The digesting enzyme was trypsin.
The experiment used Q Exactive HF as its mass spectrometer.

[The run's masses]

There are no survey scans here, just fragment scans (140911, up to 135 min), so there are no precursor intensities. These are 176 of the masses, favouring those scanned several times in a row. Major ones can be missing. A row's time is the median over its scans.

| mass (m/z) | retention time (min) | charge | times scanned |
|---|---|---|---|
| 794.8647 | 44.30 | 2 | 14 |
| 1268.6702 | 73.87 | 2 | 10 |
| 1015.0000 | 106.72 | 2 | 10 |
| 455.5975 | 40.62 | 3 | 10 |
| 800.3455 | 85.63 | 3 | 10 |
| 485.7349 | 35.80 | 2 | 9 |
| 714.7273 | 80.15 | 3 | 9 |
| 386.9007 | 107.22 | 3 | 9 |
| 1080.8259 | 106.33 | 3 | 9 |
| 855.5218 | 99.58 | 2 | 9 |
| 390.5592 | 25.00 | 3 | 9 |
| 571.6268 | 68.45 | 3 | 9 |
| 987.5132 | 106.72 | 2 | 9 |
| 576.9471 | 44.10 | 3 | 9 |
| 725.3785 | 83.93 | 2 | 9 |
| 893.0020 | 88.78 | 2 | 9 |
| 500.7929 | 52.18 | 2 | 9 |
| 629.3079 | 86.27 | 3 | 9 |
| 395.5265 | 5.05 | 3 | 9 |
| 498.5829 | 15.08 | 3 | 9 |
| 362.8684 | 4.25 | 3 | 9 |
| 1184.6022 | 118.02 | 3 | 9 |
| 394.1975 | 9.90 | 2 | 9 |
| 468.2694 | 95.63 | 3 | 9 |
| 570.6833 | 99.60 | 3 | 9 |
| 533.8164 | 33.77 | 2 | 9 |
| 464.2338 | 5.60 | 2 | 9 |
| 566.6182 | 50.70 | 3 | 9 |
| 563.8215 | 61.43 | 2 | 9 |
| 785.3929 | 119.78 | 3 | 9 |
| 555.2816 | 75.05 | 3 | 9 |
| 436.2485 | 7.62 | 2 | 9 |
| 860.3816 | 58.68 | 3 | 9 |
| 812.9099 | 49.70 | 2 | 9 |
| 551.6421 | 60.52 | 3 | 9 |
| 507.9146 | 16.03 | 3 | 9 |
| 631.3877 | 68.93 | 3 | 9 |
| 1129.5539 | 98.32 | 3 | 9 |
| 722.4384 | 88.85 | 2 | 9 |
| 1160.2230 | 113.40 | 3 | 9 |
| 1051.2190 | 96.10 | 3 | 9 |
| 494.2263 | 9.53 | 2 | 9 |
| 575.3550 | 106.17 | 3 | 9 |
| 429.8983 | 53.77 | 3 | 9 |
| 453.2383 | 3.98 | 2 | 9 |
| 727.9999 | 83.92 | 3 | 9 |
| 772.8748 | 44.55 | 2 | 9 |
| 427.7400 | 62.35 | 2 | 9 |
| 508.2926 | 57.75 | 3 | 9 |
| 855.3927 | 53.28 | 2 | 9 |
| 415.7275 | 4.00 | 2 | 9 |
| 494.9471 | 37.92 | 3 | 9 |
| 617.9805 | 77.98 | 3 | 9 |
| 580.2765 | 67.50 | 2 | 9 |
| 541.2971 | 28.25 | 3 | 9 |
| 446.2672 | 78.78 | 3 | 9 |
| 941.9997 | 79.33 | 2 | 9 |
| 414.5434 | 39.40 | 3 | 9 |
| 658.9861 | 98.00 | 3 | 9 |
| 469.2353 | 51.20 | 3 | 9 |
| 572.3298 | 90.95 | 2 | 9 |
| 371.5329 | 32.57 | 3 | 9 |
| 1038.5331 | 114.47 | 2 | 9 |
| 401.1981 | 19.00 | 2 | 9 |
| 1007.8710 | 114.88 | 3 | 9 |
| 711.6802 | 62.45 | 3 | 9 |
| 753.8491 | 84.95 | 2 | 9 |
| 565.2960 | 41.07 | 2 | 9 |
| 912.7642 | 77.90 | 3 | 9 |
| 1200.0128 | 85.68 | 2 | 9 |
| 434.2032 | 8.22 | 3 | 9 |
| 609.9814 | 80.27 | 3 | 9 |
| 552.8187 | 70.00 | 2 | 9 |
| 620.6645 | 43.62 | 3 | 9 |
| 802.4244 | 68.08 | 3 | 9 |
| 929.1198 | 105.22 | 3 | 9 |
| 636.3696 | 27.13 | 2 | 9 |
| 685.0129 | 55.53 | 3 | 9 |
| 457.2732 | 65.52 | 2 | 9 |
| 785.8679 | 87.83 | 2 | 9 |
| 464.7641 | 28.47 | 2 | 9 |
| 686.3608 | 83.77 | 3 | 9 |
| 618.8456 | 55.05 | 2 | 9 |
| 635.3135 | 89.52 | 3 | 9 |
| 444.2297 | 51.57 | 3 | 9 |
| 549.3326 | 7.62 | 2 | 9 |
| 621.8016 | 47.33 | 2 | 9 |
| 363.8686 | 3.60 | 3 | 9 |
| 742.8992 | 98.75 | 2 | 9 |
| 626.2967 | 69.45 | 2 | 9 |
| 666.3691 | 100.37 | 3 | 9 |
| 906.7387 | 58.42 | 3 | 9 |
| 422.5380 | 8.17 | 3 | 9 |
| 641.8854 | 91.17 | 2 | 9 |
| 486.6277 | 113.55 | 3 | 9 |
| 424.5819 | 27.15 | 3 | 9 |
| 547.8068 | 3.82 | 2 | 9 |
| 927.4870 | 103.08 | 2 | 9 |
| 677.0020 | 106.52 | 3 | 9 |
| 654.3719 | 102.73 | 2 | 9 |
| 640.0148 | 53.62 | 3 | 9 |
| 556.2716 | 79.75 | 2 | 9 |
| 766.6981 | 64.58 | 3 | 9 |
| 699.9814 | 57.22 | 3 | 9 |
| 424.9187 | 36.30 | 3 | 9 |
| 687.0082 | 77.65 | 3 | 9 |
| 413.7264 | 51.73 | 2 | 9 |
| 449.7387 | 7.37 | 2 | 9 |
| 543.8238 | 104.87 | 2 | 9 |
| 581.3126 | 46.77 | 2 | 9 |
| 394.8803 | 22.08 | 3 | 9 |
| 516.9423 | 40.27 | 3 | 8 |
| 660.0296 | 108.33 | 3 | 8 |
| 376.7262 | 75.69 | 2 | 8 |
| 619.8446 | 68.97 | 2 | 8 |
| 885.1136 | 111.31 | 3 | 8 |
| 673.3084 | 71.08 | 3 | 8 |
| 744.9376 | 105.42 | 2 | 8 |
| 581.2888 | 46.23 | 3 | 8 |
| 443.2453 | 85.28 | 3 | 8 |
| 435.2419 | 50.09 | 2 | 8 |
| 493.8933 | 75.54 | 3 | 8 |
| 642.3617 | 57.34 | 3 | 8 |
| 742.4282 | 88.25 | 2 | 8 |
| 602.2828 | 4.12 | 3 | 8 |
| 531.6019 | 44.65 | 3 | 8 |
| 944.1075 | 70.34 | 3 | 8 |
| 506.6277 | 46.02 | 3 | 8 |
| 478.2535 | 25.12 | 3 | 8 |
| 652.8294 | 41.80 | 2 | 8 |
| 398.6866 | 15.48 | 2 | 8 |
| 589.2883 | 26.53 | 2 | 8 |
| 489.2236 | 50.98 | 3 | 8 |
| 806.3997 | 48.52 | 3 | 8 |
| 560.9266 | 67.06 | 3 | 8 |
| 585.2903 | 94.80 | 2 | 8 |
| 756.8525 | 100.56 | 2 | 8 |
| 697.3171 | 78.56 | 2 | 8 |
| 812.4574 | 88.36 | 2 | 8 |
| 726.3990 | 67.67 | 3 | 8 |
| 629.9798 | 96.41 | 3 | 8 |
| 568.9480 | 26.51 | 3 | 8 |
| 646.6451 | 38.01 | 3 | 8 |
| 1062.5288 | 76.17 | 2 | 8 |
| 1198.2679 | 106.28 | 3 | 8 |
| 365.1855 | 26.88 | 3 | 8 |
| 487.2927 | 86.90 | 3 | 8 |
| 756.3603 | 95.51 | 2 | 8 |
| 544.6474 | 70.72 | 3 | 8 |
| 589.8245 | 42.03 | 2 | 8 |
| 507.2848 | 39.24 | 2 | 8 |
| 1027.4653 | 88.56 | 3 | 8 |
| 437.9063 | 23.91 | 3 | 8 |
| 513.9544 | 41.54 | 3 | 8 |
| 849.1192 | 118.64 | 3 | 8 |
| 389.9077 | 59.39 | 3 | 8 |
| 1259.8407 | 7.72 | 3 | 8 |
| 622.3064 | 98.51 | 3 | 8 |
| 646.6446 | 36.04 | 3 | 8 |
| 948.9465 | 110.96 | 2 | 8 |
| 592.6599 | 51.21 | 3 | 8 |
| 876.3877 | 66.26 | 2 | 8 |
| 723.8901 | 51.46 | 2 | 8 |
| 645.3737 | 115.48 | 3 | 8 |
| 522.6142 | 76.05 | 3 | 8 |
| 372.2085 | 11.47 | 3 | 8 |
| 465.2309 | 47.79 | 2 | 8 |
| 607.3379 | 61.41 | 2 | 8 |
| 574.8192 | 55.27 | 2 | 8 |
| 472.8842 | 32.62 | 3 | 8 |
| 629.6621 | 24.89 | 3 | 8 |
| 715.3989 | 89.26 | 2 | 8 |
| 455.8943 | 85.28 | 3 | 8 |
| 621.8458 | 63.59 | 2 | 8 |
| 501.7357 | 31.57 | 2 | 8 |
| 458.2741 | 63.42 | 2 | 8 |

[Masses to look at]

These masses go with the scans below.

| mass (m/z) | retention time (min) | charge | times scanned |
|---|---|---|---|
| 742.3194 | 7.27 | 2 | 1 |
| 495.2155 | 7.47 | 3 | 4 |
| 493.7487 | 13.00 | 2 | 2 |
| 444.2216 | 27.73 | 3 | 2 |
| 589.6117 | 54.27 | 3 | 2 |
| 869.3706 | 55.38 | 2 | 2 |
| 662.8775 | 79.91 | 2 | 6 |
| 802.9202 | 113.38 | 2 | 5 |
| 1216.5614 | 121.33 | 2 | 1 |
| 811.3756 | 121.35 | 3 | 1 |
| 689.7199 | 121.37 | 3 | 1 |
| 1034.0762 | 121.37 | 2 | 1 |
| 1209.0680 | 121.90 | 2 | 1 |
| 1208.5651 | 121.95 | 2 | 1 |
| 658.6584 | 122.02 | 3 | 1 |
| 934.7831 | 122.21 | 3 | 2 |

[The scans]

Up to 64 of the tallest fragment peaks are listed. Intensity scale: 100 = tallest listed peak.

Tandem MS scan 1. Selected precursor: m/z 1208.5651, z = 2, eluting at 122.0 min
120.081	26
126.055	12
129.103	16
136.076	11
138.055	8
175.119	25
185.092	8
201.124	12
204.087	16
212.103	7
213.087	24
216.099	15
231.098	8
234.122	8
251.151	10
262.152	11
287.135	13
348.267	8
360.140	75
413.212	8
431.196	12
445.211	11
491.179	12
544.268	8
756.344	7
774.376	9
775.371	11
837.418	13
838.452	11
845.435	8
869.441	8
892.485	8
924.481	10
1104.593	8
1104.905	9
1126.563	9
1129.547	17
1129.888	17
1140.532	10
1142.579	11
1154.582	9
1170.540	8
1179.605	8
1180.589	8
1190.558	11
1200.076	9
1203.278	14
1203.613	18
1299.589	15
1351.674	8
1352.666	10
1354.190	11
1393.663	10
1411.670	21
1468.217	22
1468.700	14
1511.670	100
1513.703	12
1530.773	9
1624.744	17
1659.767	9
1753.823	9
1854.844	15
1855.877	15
Ranked matches:
1. FDVSITELPDEMDLSSYIEGR	90%
Peak identities: y(13)+ (1511.670); immonium F (120.081); y(1)+ (175.119); y(14)+ (1624.744); y(16)+ (1854.844); y(11)+ (1299.589); b(4)-H2O+ (431.196); immonium Y (136.076); y(8)+ (924.481); y(10)+ (1170.540); y(13)++ (756.344)

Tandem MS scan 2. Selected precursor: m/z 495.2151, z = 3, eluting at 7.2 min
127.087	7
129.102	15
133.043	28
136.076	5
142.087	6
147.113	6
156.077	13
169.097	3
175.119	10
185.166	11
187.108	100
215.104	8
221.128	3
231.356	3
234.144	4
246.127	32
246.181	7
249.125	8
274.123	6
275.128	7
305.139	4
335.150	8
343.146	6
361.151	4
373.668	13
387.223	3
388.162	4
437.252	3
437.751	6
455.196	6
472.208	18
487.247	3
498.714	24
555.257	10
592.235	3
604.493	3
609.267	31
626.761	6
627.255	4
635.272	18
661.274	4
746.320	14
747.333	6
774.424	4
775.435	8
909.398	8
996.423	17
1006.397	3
Ranked matches:
1. DVC(+57.02)ISYHHHC(+57.02)R	99%
Peak identities: a(2)+ (187.108); internal C(+57.02)I-CO (246.127); y(4)+ (609.267); immonium C(cam) (133.043); y(7)++ (498.714); y(3)+ (472.208); y(9)++ (635.272); y(7)+ (996.423); y(5)+ (746.320); y(5)++ (373.668); y(8)++ (555.257); y(1)+ (175.119); b(2)+ (215.104); y(2)+ (335.150); y(6)+ (909.398); y(6)++ (455.196); internal C(+57.02)IS-H2O (343.146); y(9)-NH3++ (626.761); internal C(+57.02)I (274.123); immonium Y (136.076); internal SYH (388.162); y(4)++ (305.139); internal C(+57.02)IS (361.151)

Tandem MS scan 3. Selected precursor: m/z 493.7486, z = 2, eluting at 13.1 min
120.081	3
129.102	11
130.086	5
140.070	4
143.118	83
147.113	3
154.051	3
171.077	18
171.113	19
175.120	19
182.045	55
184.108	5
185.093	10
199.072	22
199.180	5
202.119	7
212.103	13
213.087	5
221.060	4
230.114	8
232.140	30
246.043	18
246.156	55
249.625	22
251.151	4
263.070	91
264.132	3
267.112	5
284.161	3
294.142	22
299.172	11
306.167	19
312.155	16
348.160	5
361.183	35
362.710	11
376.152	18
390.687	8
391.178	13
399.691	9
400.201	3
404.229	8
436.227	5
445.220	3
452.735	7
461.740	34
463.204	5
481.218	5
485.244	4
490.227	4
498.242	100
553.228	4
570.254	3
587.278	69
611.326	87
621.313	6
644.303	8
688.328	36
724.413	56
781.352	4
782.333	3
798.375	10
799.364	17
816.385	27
Ranked matches:
1. GIQTPEDAR	99%
Peak identities: a(2)+ (143.118); y(5)+ (587.278); y(2)+ (246.156); y(6)+ (688.328); y(3)+ (361.183); y(7)+ (816.385); y(5)++ (294.142); y(1)+ (175.120); b(2)+ (171.113); y(7)-NH3+ (799.364); b(3)+ (299.172); y(7)-H2O+ (798.375); y(7)-H2O++ (399.691); y(4)+ (490.227); y(5)-NH3+ (570.254)

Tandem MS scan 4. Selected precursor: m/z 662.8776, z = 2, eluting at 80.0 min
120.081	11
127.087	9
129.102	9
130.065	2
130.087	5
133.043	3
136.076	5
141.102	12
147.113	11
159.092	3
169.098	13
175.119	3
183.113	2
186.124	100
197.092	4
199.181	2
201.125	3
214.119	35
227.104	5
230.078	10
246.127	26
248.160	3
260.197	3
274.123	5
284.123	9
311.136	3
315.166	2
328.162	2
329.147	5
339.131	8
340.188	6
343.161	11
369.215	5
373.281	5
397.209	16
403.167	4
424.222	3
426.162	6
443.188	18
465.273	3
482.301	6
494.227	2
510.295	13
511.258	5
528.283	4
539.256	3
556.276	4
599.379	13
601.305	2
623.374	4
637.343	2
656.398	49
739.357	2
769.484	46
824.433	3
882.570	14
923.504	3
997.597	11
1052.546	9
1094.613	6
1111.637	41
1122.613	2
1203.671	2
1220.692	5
Ranked matches: unidentified

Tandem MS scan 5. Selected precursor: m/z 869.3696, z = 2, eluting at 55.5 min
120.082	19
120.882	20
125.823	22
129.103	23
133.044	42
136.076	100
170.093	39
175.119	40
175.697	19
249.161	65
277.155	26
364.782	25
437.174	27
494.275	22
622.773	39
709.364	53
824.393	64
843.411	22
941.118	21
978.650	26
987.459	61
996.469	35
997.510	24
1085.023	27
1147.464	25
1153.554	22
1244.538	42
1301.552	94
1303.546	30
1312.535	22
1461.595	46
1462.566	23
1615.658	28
Ranked matches:
1. IYC(+57.02)GPC(+57.02)YDSQFATR	99%
Peak identities: immonium Y (136.076); y(11)+ (1301.552); a(2)+ (249.161); y(7)+ (824.393); y(8)+ (987.459); y(6)+ (709.364); y(12)+ (1461.595); y(10)+ (1244.538); immonium C(cam) (133.044); y(1)+ (175.119); y(10)++ (622.773); b(2)+ (277.155); b(12)+ (1462.566); y(4)+ (494.275); immonium F (120.082)

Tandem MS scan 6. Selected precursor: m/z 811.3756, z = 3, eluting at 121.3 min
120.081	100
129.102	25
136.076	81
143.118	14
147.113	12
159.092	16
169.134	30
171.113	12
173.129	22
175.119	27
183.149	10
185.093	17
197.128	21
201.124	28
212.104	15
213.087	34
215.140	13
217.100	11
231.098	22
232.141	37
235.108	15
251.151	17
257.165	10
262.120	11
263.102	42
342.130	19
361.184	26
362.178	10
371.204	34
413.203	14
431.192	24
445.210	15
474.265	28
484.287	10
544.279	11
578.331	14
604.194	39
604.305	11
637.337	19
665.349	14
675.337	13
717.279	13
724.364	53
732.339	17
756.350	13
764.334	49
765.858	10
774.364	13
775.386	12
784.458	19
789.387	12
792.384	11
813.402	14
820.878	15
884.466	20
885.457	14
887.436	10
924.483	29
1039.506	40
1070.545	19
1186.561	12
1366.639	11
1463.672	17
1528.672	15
Against scan 1, the neutral mass is about 15.99 Da heavier. Shared peaks include that scan's y(1)+ and y(8)+. Shifted by that mass, divided by the ion's charge: scan 1's y(13)++ to 764.334.
Ranked matches:
1. FDVSITELPDEM(+15.99)DLSSYIEGR	99%
Peak identities: immonium F (120.081); immonium Y (136.076); y(6)+ (724.364); y(13)++ (764.334); b(2)+ (263.102); y(9)+ (1039.506); internal PDEM(+15.99)D (604.194); y(2)+ (232.141); internal PD (213.087); y(8)+ (924.483); internal SI (201.124); y(4)+ (474.265); y(1)+ (175.119); y(3)+ (361.184); b(4)-H2O+ (431.192); internal TE (231.098); internal SI-CO (173.129); internal IT-H2O (197.128); internal PDE (342.130); y(5)+ (637.337); y(13)-CH4SO++ (732.339); y(13)-CH4SO+ (1463.672); internal PD-CO (185.093); y(14)++ (820.878); a(2)+ (235.108); internal PDEM(+15.99)DL (717.279); b(7)-H2O+ (774.364); internal IT (215.140); y(10)+ (1186.561); b(5)-H2O+ (544.279); b(7)+ (792.384); b(3)+ (362.178); b(8)-H2O+ (887.436)

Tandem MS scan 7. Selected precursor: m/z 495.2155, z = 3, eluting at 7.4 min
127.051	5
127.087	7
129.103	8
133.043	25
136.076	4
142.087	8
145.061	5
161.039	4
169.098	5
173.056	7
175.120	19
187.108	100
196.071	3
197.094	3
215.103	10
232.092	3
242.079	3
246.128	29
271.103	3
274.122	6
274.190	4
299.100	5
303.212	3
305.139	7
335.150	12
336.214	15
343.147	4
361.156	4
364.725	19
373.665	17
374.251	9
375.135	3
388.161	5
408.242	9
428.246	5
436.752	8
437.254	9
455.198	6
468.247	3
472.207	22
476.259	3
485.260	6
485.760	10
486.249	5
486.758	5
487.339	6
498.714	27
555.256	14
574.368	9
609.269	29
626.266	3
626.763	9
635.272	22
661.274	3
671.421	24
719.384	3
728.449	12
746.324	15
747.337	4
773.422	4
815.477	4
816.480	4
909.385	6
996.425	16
The same precursor as scan 2 and at about the same time. The peaks in common include that scan's y(5)+, y(5)++, y(6)+, y(6)++, y(7)+, y(7)++, y(8)++ and y(9)++.
Ranked matches:
1. DVC(+57.02)ISYHHHC(+57.02)R	99%
Peak identities: a(2)+ (187.108); y(4)+ (609.269); internal C(+57.02)I-CO (246.128); y(7)++ (498.714); immonium C(cam) (133.043); y(3)+ (472.207); y(9)++ (635.272); y(1)+ (175.120); y(5)++ (373.665); y(7)+ (996.425); y(5)+ (746.324); y(8)++ (555.256); y(2)+ (335.150); b(2)+ (215.103); y(9)-NH3++ (626.763); y(4)++ (305.139); y(6)++ (455.198); y(6)+ (909.385); internal C(+57.02)I (274.122); internal SYH (388.161); internal C(+57.02)IS (361.156); immonium Y (136.076); y(9)-H2O++ (626.266); b(2)-H2O+ (197.094); b(3)+ (375.135)

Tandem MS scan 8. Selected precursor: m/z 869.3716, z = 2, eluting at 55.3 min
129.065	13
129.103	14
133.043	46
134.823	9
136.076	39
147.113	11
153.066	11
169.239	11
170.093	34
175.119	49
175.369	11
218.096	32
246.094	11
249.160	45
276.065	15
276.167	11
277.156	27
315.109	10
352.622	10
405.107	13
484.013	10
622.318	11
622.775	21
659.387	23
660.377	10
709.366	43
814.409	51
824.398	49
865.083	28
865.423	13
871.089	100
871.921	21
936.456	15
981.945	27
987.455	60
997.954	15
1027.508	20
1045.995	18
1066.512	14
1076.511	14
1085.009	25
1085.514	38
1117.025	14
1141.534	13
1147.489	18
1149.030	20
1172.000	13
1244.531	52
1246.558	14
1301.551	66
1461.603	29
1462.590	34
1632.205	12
Same precursor as scan 5 and at about the same time. Recurring here: scan 5's y(1)+, y(6)+, y(7)+, y(8)+, y(10)+, y(10)++, y(11)+ and y(12)+.
Ranked matches:
1. IYC(+57.02)GPC(+57.02)YDSQFATR	99%
Peak identities: y(11)+ (1301.551); y(8)+ (987.455); y(10)+ (1244.531); y(1)+ (175.119); y(7)+ (824.398); immonium C(cam) (133.043); a(2)+ (249.160); y(6)+ (709.366); immonium Y (136.076); b(12)+ (1462.590); y(12)+ (1461.603); b(2)+ (277.156); y(10)++ (622.775); y(9)+ (1147.489); y(2)+ (276.167); y(5)+ (622.318)

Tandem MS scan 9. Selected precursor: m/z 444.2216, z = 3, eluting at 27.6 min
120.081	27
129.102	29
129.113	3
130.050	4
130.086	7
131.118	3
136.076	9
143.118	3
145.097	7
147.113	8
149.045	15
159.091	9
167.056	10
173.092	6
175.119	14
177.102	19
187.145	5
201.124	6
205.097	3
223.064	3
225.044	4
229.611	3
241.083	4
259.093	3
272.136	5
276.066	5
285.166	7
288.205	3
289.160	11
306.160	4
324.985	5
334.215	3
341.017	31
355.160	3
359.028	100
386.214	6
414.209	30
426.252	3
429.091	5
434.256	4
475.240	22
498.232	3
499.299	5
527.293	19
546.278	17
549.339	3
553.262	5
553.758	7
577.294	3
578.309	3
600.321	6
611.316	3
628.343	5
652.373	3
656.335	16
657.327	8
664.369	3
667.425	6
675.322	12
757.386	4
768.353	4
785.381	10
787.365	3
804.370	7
Ranked matches:
1. RQELEEAWNR	99%
Peak identities: b(3)+ (414.209); y(3)+ (475.240); b(4)+ (527.293); y(4)+ (546.278); b(5)+ (656.335); y(1)+ (175.119); y(5)+ (675.322); y(2)+ (289.160); b(6)+ (785.381); immonium W (159.091); y(6)+ (804.370); b(2)+ (285.166); a(3)+ (386.214); y(2)-NH3+ (272.136); a(5)+ (628.343); a(4)+ (499.299); a(6)+ (757.386); b(6)-NH3+ (768.353); y(3)-NH3++ (229.611); a(1)+ (129.113)

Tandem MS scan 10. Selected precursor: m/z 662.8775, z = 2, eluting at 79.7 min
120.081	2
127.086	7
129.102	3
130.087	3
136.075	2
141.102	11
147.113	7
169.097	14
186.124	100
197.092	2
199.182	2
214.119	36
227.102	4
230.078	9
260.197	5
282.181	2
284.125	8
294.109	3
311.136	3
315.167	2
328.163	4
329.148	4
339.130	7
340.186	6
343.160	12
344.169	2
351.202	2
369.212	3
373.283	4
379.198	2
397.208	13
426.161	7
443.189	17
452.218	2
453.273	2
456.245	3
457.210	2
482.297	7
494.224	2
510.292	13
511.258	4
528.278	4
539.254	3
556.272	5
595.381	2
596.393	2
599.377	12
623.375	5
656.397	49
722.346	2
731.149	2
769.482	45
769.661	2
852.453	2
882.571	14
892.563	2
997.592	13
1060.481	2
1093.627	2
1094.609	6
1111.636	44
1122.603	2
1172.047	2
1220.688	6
Ranked matches: none found

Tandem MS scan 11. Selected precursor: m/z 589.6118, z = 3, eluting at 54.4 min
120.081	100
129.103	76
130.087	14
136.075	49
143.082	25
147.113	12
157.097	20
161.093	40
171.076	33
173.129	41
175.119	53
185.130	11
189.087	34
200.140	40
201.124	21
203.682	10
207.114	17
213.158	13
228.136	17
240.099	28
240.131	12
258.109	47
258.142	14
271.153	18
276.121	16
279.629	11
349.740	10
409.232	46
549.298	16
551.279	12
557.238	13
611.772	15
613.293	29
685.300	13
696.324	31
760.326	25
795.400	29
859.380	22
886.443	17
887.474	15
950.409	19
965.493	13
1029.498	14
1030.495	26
Ranked matches:
1. STSLGVESFVM(+15.99)GM(+15.99)PHR	98%
Peak identities: immonium F (120.081); internal GV-CO (129.103); y(1)+ (175.119); b(3)-H2O+ (258.109); y(3)+ (409.232); internal SL-CO (173.129); a(2)+ (161.093); b(2)+ (189.087); b(2)-H2O+ (171.076); y(6)-CH4SO+ (696.324); y(7)-CH4SO+ (795.400); y(5)+ (613.293); y(6)+ (760.326); y(7)+ (859.380); internal SL (201.124); internal GV (157.097); b(3)+ (276.121); y(10)++ (611.772); y(9)-CH4SO+ (1029.498)

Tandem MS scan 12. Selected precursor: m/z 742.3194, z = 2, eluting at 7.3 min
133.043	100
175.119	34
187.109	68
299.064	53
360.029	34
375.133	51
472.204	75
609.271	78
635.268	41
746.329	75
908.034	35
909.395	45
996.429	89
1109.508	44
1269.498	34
Same neutral mass as scan 7, in a different charge state and at about the same time. The peaks in common include scan 7's b(3)+, y(1)+, y(3)+, y(4)+, y(5)+, y(6)+, y(7)+ and y(9)++.
Ranked matches:
1. DVC(+57.02)ISYHHHC(+57.02)R	99%
Peak identities: immonium C(cam) (133.043); y(7)+ (996.429); y(4)+ (609.271); y(5)+ (746.329); y(3)+ (472.204); a(2)+ (187.109); b(3)+ (375.133); y(6)+ (909.395); y(8)+ (1109.508); y(9)++ (635.268); y(1)+ (175.119)

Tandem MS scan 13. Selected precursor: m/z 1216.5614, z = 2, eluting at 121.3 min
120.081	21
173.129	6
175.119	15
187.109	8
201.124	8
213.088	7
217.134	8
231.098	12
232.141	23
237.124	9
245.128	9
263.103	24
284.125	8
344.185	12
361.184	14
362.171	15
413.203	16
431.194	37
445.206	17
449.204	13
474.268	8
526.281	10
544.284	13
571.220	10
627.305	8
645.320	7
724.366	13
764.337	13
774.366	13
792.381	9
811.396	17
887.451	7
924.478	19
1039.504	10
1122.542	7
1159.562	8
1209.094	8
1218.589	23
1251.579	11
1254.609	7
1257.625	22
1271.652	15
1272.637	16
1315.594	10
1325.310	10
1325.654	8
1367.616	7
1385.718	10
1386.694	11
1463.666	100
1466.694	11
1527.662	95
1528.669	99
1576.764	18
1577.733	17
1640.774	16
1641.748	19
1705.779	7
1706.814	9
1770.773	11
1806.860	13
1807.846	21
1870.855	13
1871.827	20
Same neutral mass as scan 6, at another charge and at about the same time. Recurring here: that scan's y(1)+, y(2)+, y(3)+, y(4)+, y(6)+, y(8)+, y(9)+ and y(13)++.
Ranked matches:
1. FDVSITELPDEM(+15.99)DLSSYIEGR	99%
Peak identities: y(13)-CH4SO+ (1463.666); y(13)+ M+1 (1528.669); y(13)+ (1527.662); b(4)-H2O+ (431.194); b(2)+ (263.103); y(2)+ (232.141); immonium F (120.081); y(8)+ (924.478); y(7)+ (811.396); y(14)+ (1640.774); b(3)+ (362.171); y(1)+ (175.119); y(3)+ (361.184); y(16)+ (1870.855); y(6)+ (724.366); b(4)+ (449.204); b(7)-H2O+ (774.366); y(13)++ (764.337); b(5)-H2O+ (544.284); y(9)+ (1039.504); y(11)+ (1315.594); b(7)+ (792.381); y(4)+ (474.268); b(8)-H2O+ (887.451); y(10)-CH4SO+ (1122.542); b(6)-H2O+ (645.320)

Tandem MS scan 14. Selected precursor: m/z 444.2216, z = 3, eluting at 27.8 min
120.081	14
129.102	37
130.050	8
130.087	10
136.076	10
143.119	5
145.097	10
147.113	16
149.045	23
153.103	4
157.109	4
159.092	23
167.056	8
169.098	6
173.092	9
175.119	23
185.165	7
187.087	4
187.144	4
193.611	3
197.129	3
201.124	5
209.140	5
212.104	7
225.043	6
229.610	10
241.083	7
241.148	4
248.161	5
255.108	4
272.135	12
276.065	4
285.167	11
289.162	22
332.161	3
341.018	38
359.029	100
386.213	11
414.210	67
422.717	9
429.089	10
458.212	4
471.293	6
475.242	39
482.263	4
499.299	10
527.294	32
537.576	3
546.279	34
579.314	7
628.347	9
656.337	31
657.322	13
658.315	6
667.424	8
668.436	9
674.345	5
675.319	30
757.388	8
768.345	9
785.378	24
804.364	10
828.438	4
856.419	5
Same precursor as scan 9 and at about the same time. Shared peaks include that scan's b(5)+, b(6)+, y(1)+, y(2)+, y(3)+, y(4)+, y(5)+ and y(6)+.
Ranked matches:
1. RQELEEAWNR	99%
Peak identities: b(3)+ (414.210); y(3)+ (475.242); y(4)+ (546.279); b(4)+ (527.294); b(5)+ (656.337); y(5)+ (675.319); b(6)+ (785.378); y(1)+ (175.119); immonium W (159.092); y(2)+ (289.162); y(2)-NH3+ (272.135); a(3)+ (386.213); b(2)+ (285.167); y(6)+ (804.364); a(4)+ (499.299); y(3)-NH3++ (229.610); a(6)+ (757.388); b(7)+ (856.419); y(1)-H2O+ (157.109); y(3)-NH3+ (458.212)

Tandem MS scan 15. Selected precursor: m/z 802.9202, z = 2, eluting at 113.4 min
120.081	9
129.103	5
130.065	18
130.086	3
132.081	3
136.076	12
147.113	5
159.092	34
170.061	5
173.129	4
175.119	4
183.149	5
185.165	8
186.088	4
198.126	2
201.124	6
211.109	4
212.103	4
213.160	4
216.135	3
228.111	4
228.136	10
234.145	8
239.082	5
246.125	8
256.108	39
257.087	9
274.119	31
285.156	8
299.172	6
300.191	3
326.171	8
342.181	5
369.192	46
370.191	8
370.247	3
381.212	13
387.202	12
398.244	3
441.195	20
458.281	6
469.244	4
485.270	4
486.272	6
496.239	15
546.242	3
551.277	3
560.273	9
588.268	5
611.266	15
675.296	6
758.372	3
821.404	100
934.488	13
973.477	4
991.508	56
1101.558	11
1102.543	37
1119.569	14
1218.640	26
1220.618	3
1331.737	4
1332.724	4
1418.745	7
Ranked matches: none found

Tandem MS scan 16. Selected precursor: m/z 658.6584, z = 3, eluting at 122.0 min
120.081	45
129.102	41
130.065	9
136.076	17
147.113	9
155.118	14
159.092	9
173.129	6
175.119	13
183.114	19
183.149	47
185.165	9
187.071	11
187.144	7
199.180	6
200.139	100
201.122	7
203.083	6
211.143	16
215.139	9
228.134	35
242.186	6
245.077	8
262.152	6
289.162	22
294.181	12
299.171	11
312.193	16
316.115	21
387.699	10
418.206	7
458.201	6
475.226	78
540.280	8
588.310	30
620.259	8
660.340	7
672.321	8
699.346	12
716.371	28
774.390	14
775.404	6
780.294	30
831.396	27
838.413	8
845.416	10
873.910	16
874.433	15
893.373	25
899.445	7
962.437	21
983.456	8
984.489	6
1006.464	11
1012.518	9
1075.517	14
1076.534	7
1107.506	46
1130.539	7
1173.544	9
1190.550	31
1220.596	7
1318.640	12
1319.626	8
Ranked matches:
1. NLADEIKDLMDQIGEGGR	99%
Peak identities: a(2)+ (200.139); y(5)+ (475.226); b(2)+ (228.134); y(11)+ (1190.550); y(6)+ (588.310); y(7)+ (716.371); y(8)+ (831.396); y(3)+ (289.162); internal ADE (316.115); y(9)+ (962.437); y(16)++ (873.910); y(10)+ (1075.517); y(1)+ (175.119); y(7)-NH3+ (699.346); y(12)+ (1318.640); b(3)+ (299.171); internal AD (187.071); b(9)+ (1012.518); y(15)++ (838.413); internal DE (245.077); y(4)+ (418.206); b(8)+ (899.445); y(5)-NH3+ (458.201); internal IK (242.186)

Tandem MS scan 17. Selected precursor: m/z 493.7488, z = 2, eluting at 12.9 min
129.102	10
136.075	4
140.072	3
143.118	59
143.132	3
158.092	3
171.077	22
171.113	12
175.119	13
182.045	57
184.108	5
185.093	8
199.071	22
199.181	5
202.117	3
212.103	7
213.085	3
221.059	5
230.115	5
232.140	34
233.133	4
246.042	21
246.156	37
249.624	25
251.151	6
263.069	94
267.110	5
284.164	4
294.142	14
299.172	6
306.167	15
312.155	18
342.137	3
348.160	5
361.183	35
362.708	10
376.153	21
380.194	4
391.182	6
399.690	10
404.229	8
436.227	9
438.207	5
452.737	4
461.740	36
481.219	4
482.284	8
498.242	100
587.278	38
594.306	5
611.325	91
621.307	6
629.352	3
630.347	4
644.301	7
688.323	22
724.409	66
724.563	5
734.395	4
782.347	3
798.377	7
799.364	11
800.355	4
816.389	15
Same precursor as scan 3 and at about the same time. Shared peaks include that scan's b(3)+, y(1)+, y(2)+, y(3)+, y(5)+, y(5)++, y(6)+ and y(7)+.
Ranked matches:
1. GIQTPEDAR	99%
Peak identities: a(2)+ (143.118); y(5)+ (587.278); y(2)+ (246.156); y(3)+ (361.183); y(6)+ (688.323); y(7)+ (816.389); y(5)++ (294.142); y(1)+ (175.119); b(2)+ (171.113); y(7)-NH3+ (799.364); y(7)-H2O++ (399.690); y(7)-H2O+ (798.377); b(3)+ (299.172); y(1)-NH3+ (158.092)

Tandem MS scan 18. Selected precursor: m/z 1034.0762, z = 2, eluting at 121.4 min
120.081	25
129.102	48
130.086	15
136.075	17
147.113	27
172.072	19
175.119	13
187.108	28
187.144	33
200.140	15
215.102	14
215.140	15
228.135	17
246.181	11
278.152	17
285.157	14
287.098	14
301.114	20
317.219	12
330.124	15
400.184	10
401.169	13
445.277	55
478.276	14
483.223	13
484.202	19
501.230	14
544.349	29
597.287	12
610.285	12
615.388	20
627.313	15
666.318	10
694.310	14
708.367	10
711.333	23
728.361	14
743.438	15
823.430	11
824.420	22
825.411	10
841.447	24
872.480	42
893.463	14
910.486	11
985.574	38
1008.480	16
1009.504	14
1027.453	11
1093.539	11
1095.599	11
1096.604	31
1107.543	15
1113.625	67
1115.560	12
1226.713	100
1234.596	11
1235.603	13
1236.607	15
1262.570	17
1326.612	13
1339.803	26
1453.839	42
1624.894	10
Ranked matches:
1. TLDNGLNIIQLEQAVGAAVK	99%
Peak identities: y(12)+ (1226.713); y(11)+ (1113.625); y(5)+ (445.277); y(1)-H2O+ (129.102); y(14)+ (1453.839); y(9)+ (872.480); y(10)+ (985.574); a(2)+ (187.144); y(11)-NH3+ (1096.604); y(6)+ (544.349); y(1)+ (147.113); y(13)+ (1339.803); b(8)+ (841.447); b(7)-NH3+ (711.333); b(8)-NH3+ (824.420); y(7)+ (615.388); b(5)-NH3+ (484.202); internal NG (172.072); internal LN (228.135); internal LN-CO (200.140); b(2)+ (215.140); y(1)-NH3+ (130.086); y(8)+ (743.438); b(7)+ (728.361); internal NGL (285.157); internal DNG (287.098); b(5)+ (501.230); b(5)-H2O+ (483.223); b(6)-NH3+ (597.287); y(3)+ (317.219); y(2)+ (246.181); b(8)-H2O+ (823.430); y(11)-H2O+ (1095.599); internal LDNG (400.184)

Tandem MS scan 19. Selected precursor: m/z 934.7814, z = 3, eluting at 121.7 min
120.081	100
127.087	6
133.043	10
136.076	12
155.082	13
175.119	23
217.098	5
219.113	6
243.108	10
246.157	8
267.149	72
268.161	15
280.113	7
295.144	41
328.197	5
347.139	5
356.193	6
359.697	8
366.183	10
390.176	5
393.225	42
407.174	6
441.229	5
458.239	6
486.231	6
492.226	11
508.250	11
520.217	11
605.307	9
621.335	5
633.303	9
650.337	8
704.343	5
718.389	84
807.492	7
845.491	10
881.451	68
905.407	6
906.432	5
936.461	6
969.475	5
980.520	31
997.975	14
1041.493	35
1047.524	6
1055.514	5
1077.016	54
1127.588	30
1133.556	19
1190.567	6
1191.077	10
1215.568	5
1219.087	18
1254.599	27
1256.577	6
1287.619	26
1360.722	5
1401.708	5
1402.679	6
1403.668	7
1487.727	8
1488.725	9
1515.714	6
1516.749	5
Ranked matches: no peptide assigned

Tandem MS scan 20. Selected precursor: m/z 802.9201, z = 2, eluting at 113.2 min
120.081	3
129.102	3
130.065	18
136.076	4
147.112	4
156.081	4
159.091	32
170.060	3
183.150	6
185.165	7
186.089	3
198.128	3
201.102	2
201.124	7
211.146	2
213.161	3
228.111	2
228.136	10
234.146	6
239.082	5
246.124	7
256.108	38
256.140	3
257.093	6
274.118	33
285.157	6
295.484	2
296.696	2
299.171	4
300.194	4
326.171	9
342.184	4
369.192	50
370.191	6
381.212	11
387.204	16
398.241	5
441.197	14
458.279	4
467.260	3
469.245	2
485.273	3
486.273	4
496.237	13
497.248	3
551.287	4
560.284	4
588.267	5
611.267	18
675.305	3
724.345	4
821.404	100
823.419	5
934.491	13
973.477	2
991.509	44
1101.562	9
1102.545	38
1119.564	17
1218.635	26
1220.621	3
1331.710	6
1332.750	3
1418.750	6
Ranked matches: unassigned

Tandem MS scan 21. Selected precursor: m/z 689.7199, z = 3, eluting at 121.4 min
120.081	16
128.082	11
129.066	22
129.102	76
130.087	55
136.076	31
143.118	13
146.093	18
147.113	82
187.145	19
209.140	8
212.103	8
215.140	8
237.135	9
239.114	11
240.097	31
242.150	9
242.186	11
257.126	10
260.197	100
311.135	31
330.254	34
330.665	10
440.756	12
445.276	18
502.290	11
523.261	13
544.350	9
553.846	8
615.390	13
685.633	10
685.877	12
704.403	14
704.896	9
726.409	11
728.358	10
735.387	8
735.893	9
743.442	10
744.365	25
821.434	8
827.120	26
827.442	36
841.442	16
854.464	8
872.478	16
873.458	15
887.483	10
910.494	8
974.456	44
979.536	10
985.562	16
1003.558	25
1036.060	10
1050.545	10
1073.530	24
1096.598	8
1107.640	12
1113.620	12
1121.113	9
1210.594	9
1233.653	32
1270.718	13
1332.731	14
Same neutral mass as scan 18, in a different charge state and at about the same time. The peaks in common include scan 18's y(1)+, y(5)+, y(6)+, y(7)+, y(8)+, y(9)+, y(10)+ and y(11)+.
Ranked matches:
1. TLDNGLNIIQLEQAVGAAVK	99%
Peak identities: y(1)+ (147.113); y(1)-H2O+ (129.102); y(1)-NH3+ (130.087); a(2)+ (187.145); y(5)+ (445.276); b(8)+ (841.442); y(9)+ (872.478); y(10)+ (985.562); y(7)+ (615.390); y(11)+ (1113.620); y(8)-NH3+ (726.409); b(7)+ (728.358); y(8)+ (743.442); y(6)+ (544.350); internal AAV (242.150); y(9)-H2O+ (854.464); b(2)+ (215.140); y(11)-NH3+ (1096.598)

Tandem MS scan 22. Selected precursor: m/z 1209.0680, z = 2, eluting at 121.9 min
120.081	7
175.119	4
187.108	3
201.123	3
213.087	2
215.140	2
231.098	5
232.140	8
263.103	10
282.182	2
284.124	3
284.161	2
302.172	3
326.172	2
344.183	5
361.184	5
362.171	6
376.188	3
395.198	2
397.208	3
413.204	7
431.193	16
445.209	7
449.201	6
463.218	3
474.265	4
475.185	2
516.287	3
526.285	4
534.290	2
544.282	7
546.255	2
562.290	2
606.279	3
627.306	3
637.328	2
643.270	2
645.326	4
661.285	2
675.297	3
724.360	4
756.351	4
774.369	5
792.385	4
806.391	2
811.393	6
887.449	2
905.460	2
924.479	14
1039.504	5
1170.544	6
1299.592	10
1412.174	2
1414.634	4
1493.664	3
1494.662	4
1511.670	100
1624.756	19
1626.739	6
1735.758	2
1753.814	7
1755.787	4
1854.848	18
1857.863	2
Ranked matches:
1. FDVSITELPDEMDLSSYIEGR with an M+1 precursor	99%
Peak identities: y(13)+ (1511.670); y(14)+ (1624.756); y(16)+ (1854.848); b(4)-H2O+ (431.193); y(8)+ (924.479); b(2)+ (263.103); y(11)+ (1299.592); y(2)+ (232.140); y(15)+ (1753.814); immonium F (120.081); b(5)-H2O+ (544.282); y(7)+ (811.393); b(4)+ (449.201); y(10)+ (1170.544); b(3)+ (362.171); y(3)+ (361.184); b(7)-H2O+ (774.369); y(9)+ (1039.504); internal ITE (344.183); internal TE (231.098); y(12)+ (1414.634); y(6)+ (724.360); b(7)+ (792.385); b(6)-H2O+ (645.326); y(13)-NH3+ (1494.662); y(4)+ (474.265); y(1)+ (175.119); internal SI (201.123); internal SIT (302.172); y(13)-H2O+ (1493.664); internal YIEG (463.218); internal VS (187.108); a(5)+ (534.290); internal SIT-H2O (284.161); y(5)+ (637.328); internal PD (213.087); b(8)-H2O+ (887.449); internal LPD (326.172); internal IT (215.140); b(8)+ (905.460); b(5)+ (562.290)

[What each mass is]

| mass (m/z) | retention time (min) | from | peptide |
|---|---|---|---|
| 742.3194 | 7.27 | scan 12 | DVC(+57.02)ISYHHHC(+57.02)R |
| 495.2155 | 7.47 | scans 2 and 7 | DVC(+57.02)ISYHHHC(+57.02)R |
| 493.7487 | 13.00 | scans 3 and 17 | GIQTPEDAR |
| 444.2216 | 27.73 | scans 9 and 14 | RQELEEAWNR |
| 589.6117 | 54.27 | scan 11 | STSLGVESFVM(+15.99)GM(+15.99)PHR |
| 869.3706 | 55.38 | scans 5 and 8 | IYC(+57.02)GPC(+57.02)YDSQFATR |
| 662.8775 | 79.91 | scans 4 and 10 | unknown |
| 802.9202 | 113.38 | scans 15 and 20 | unknown |
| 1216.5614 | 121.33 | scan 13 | FDVSITELPDEM(+15.99)DLSSYIEGR |
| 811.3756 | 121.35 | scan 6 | FDVSITELPDEM(+15.99)DLSSYIEGR |
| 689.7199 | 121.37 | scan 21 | TLDNGLNIIQLEQAVGAAVK |
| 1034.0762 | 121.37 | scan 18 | TLDNGLNIIQLEQAVGAAVK |
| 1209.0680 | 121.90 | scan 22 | FDVSITELPDEMDLSSYIEGR with an M+1 precursor |
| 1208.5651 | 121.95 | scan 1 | FDVSITELPDEMDLSSYIEGR |
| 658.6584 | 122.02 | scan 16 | NLADEIKDLMDQIGEGGR |
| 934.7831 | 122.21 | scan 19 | unknown |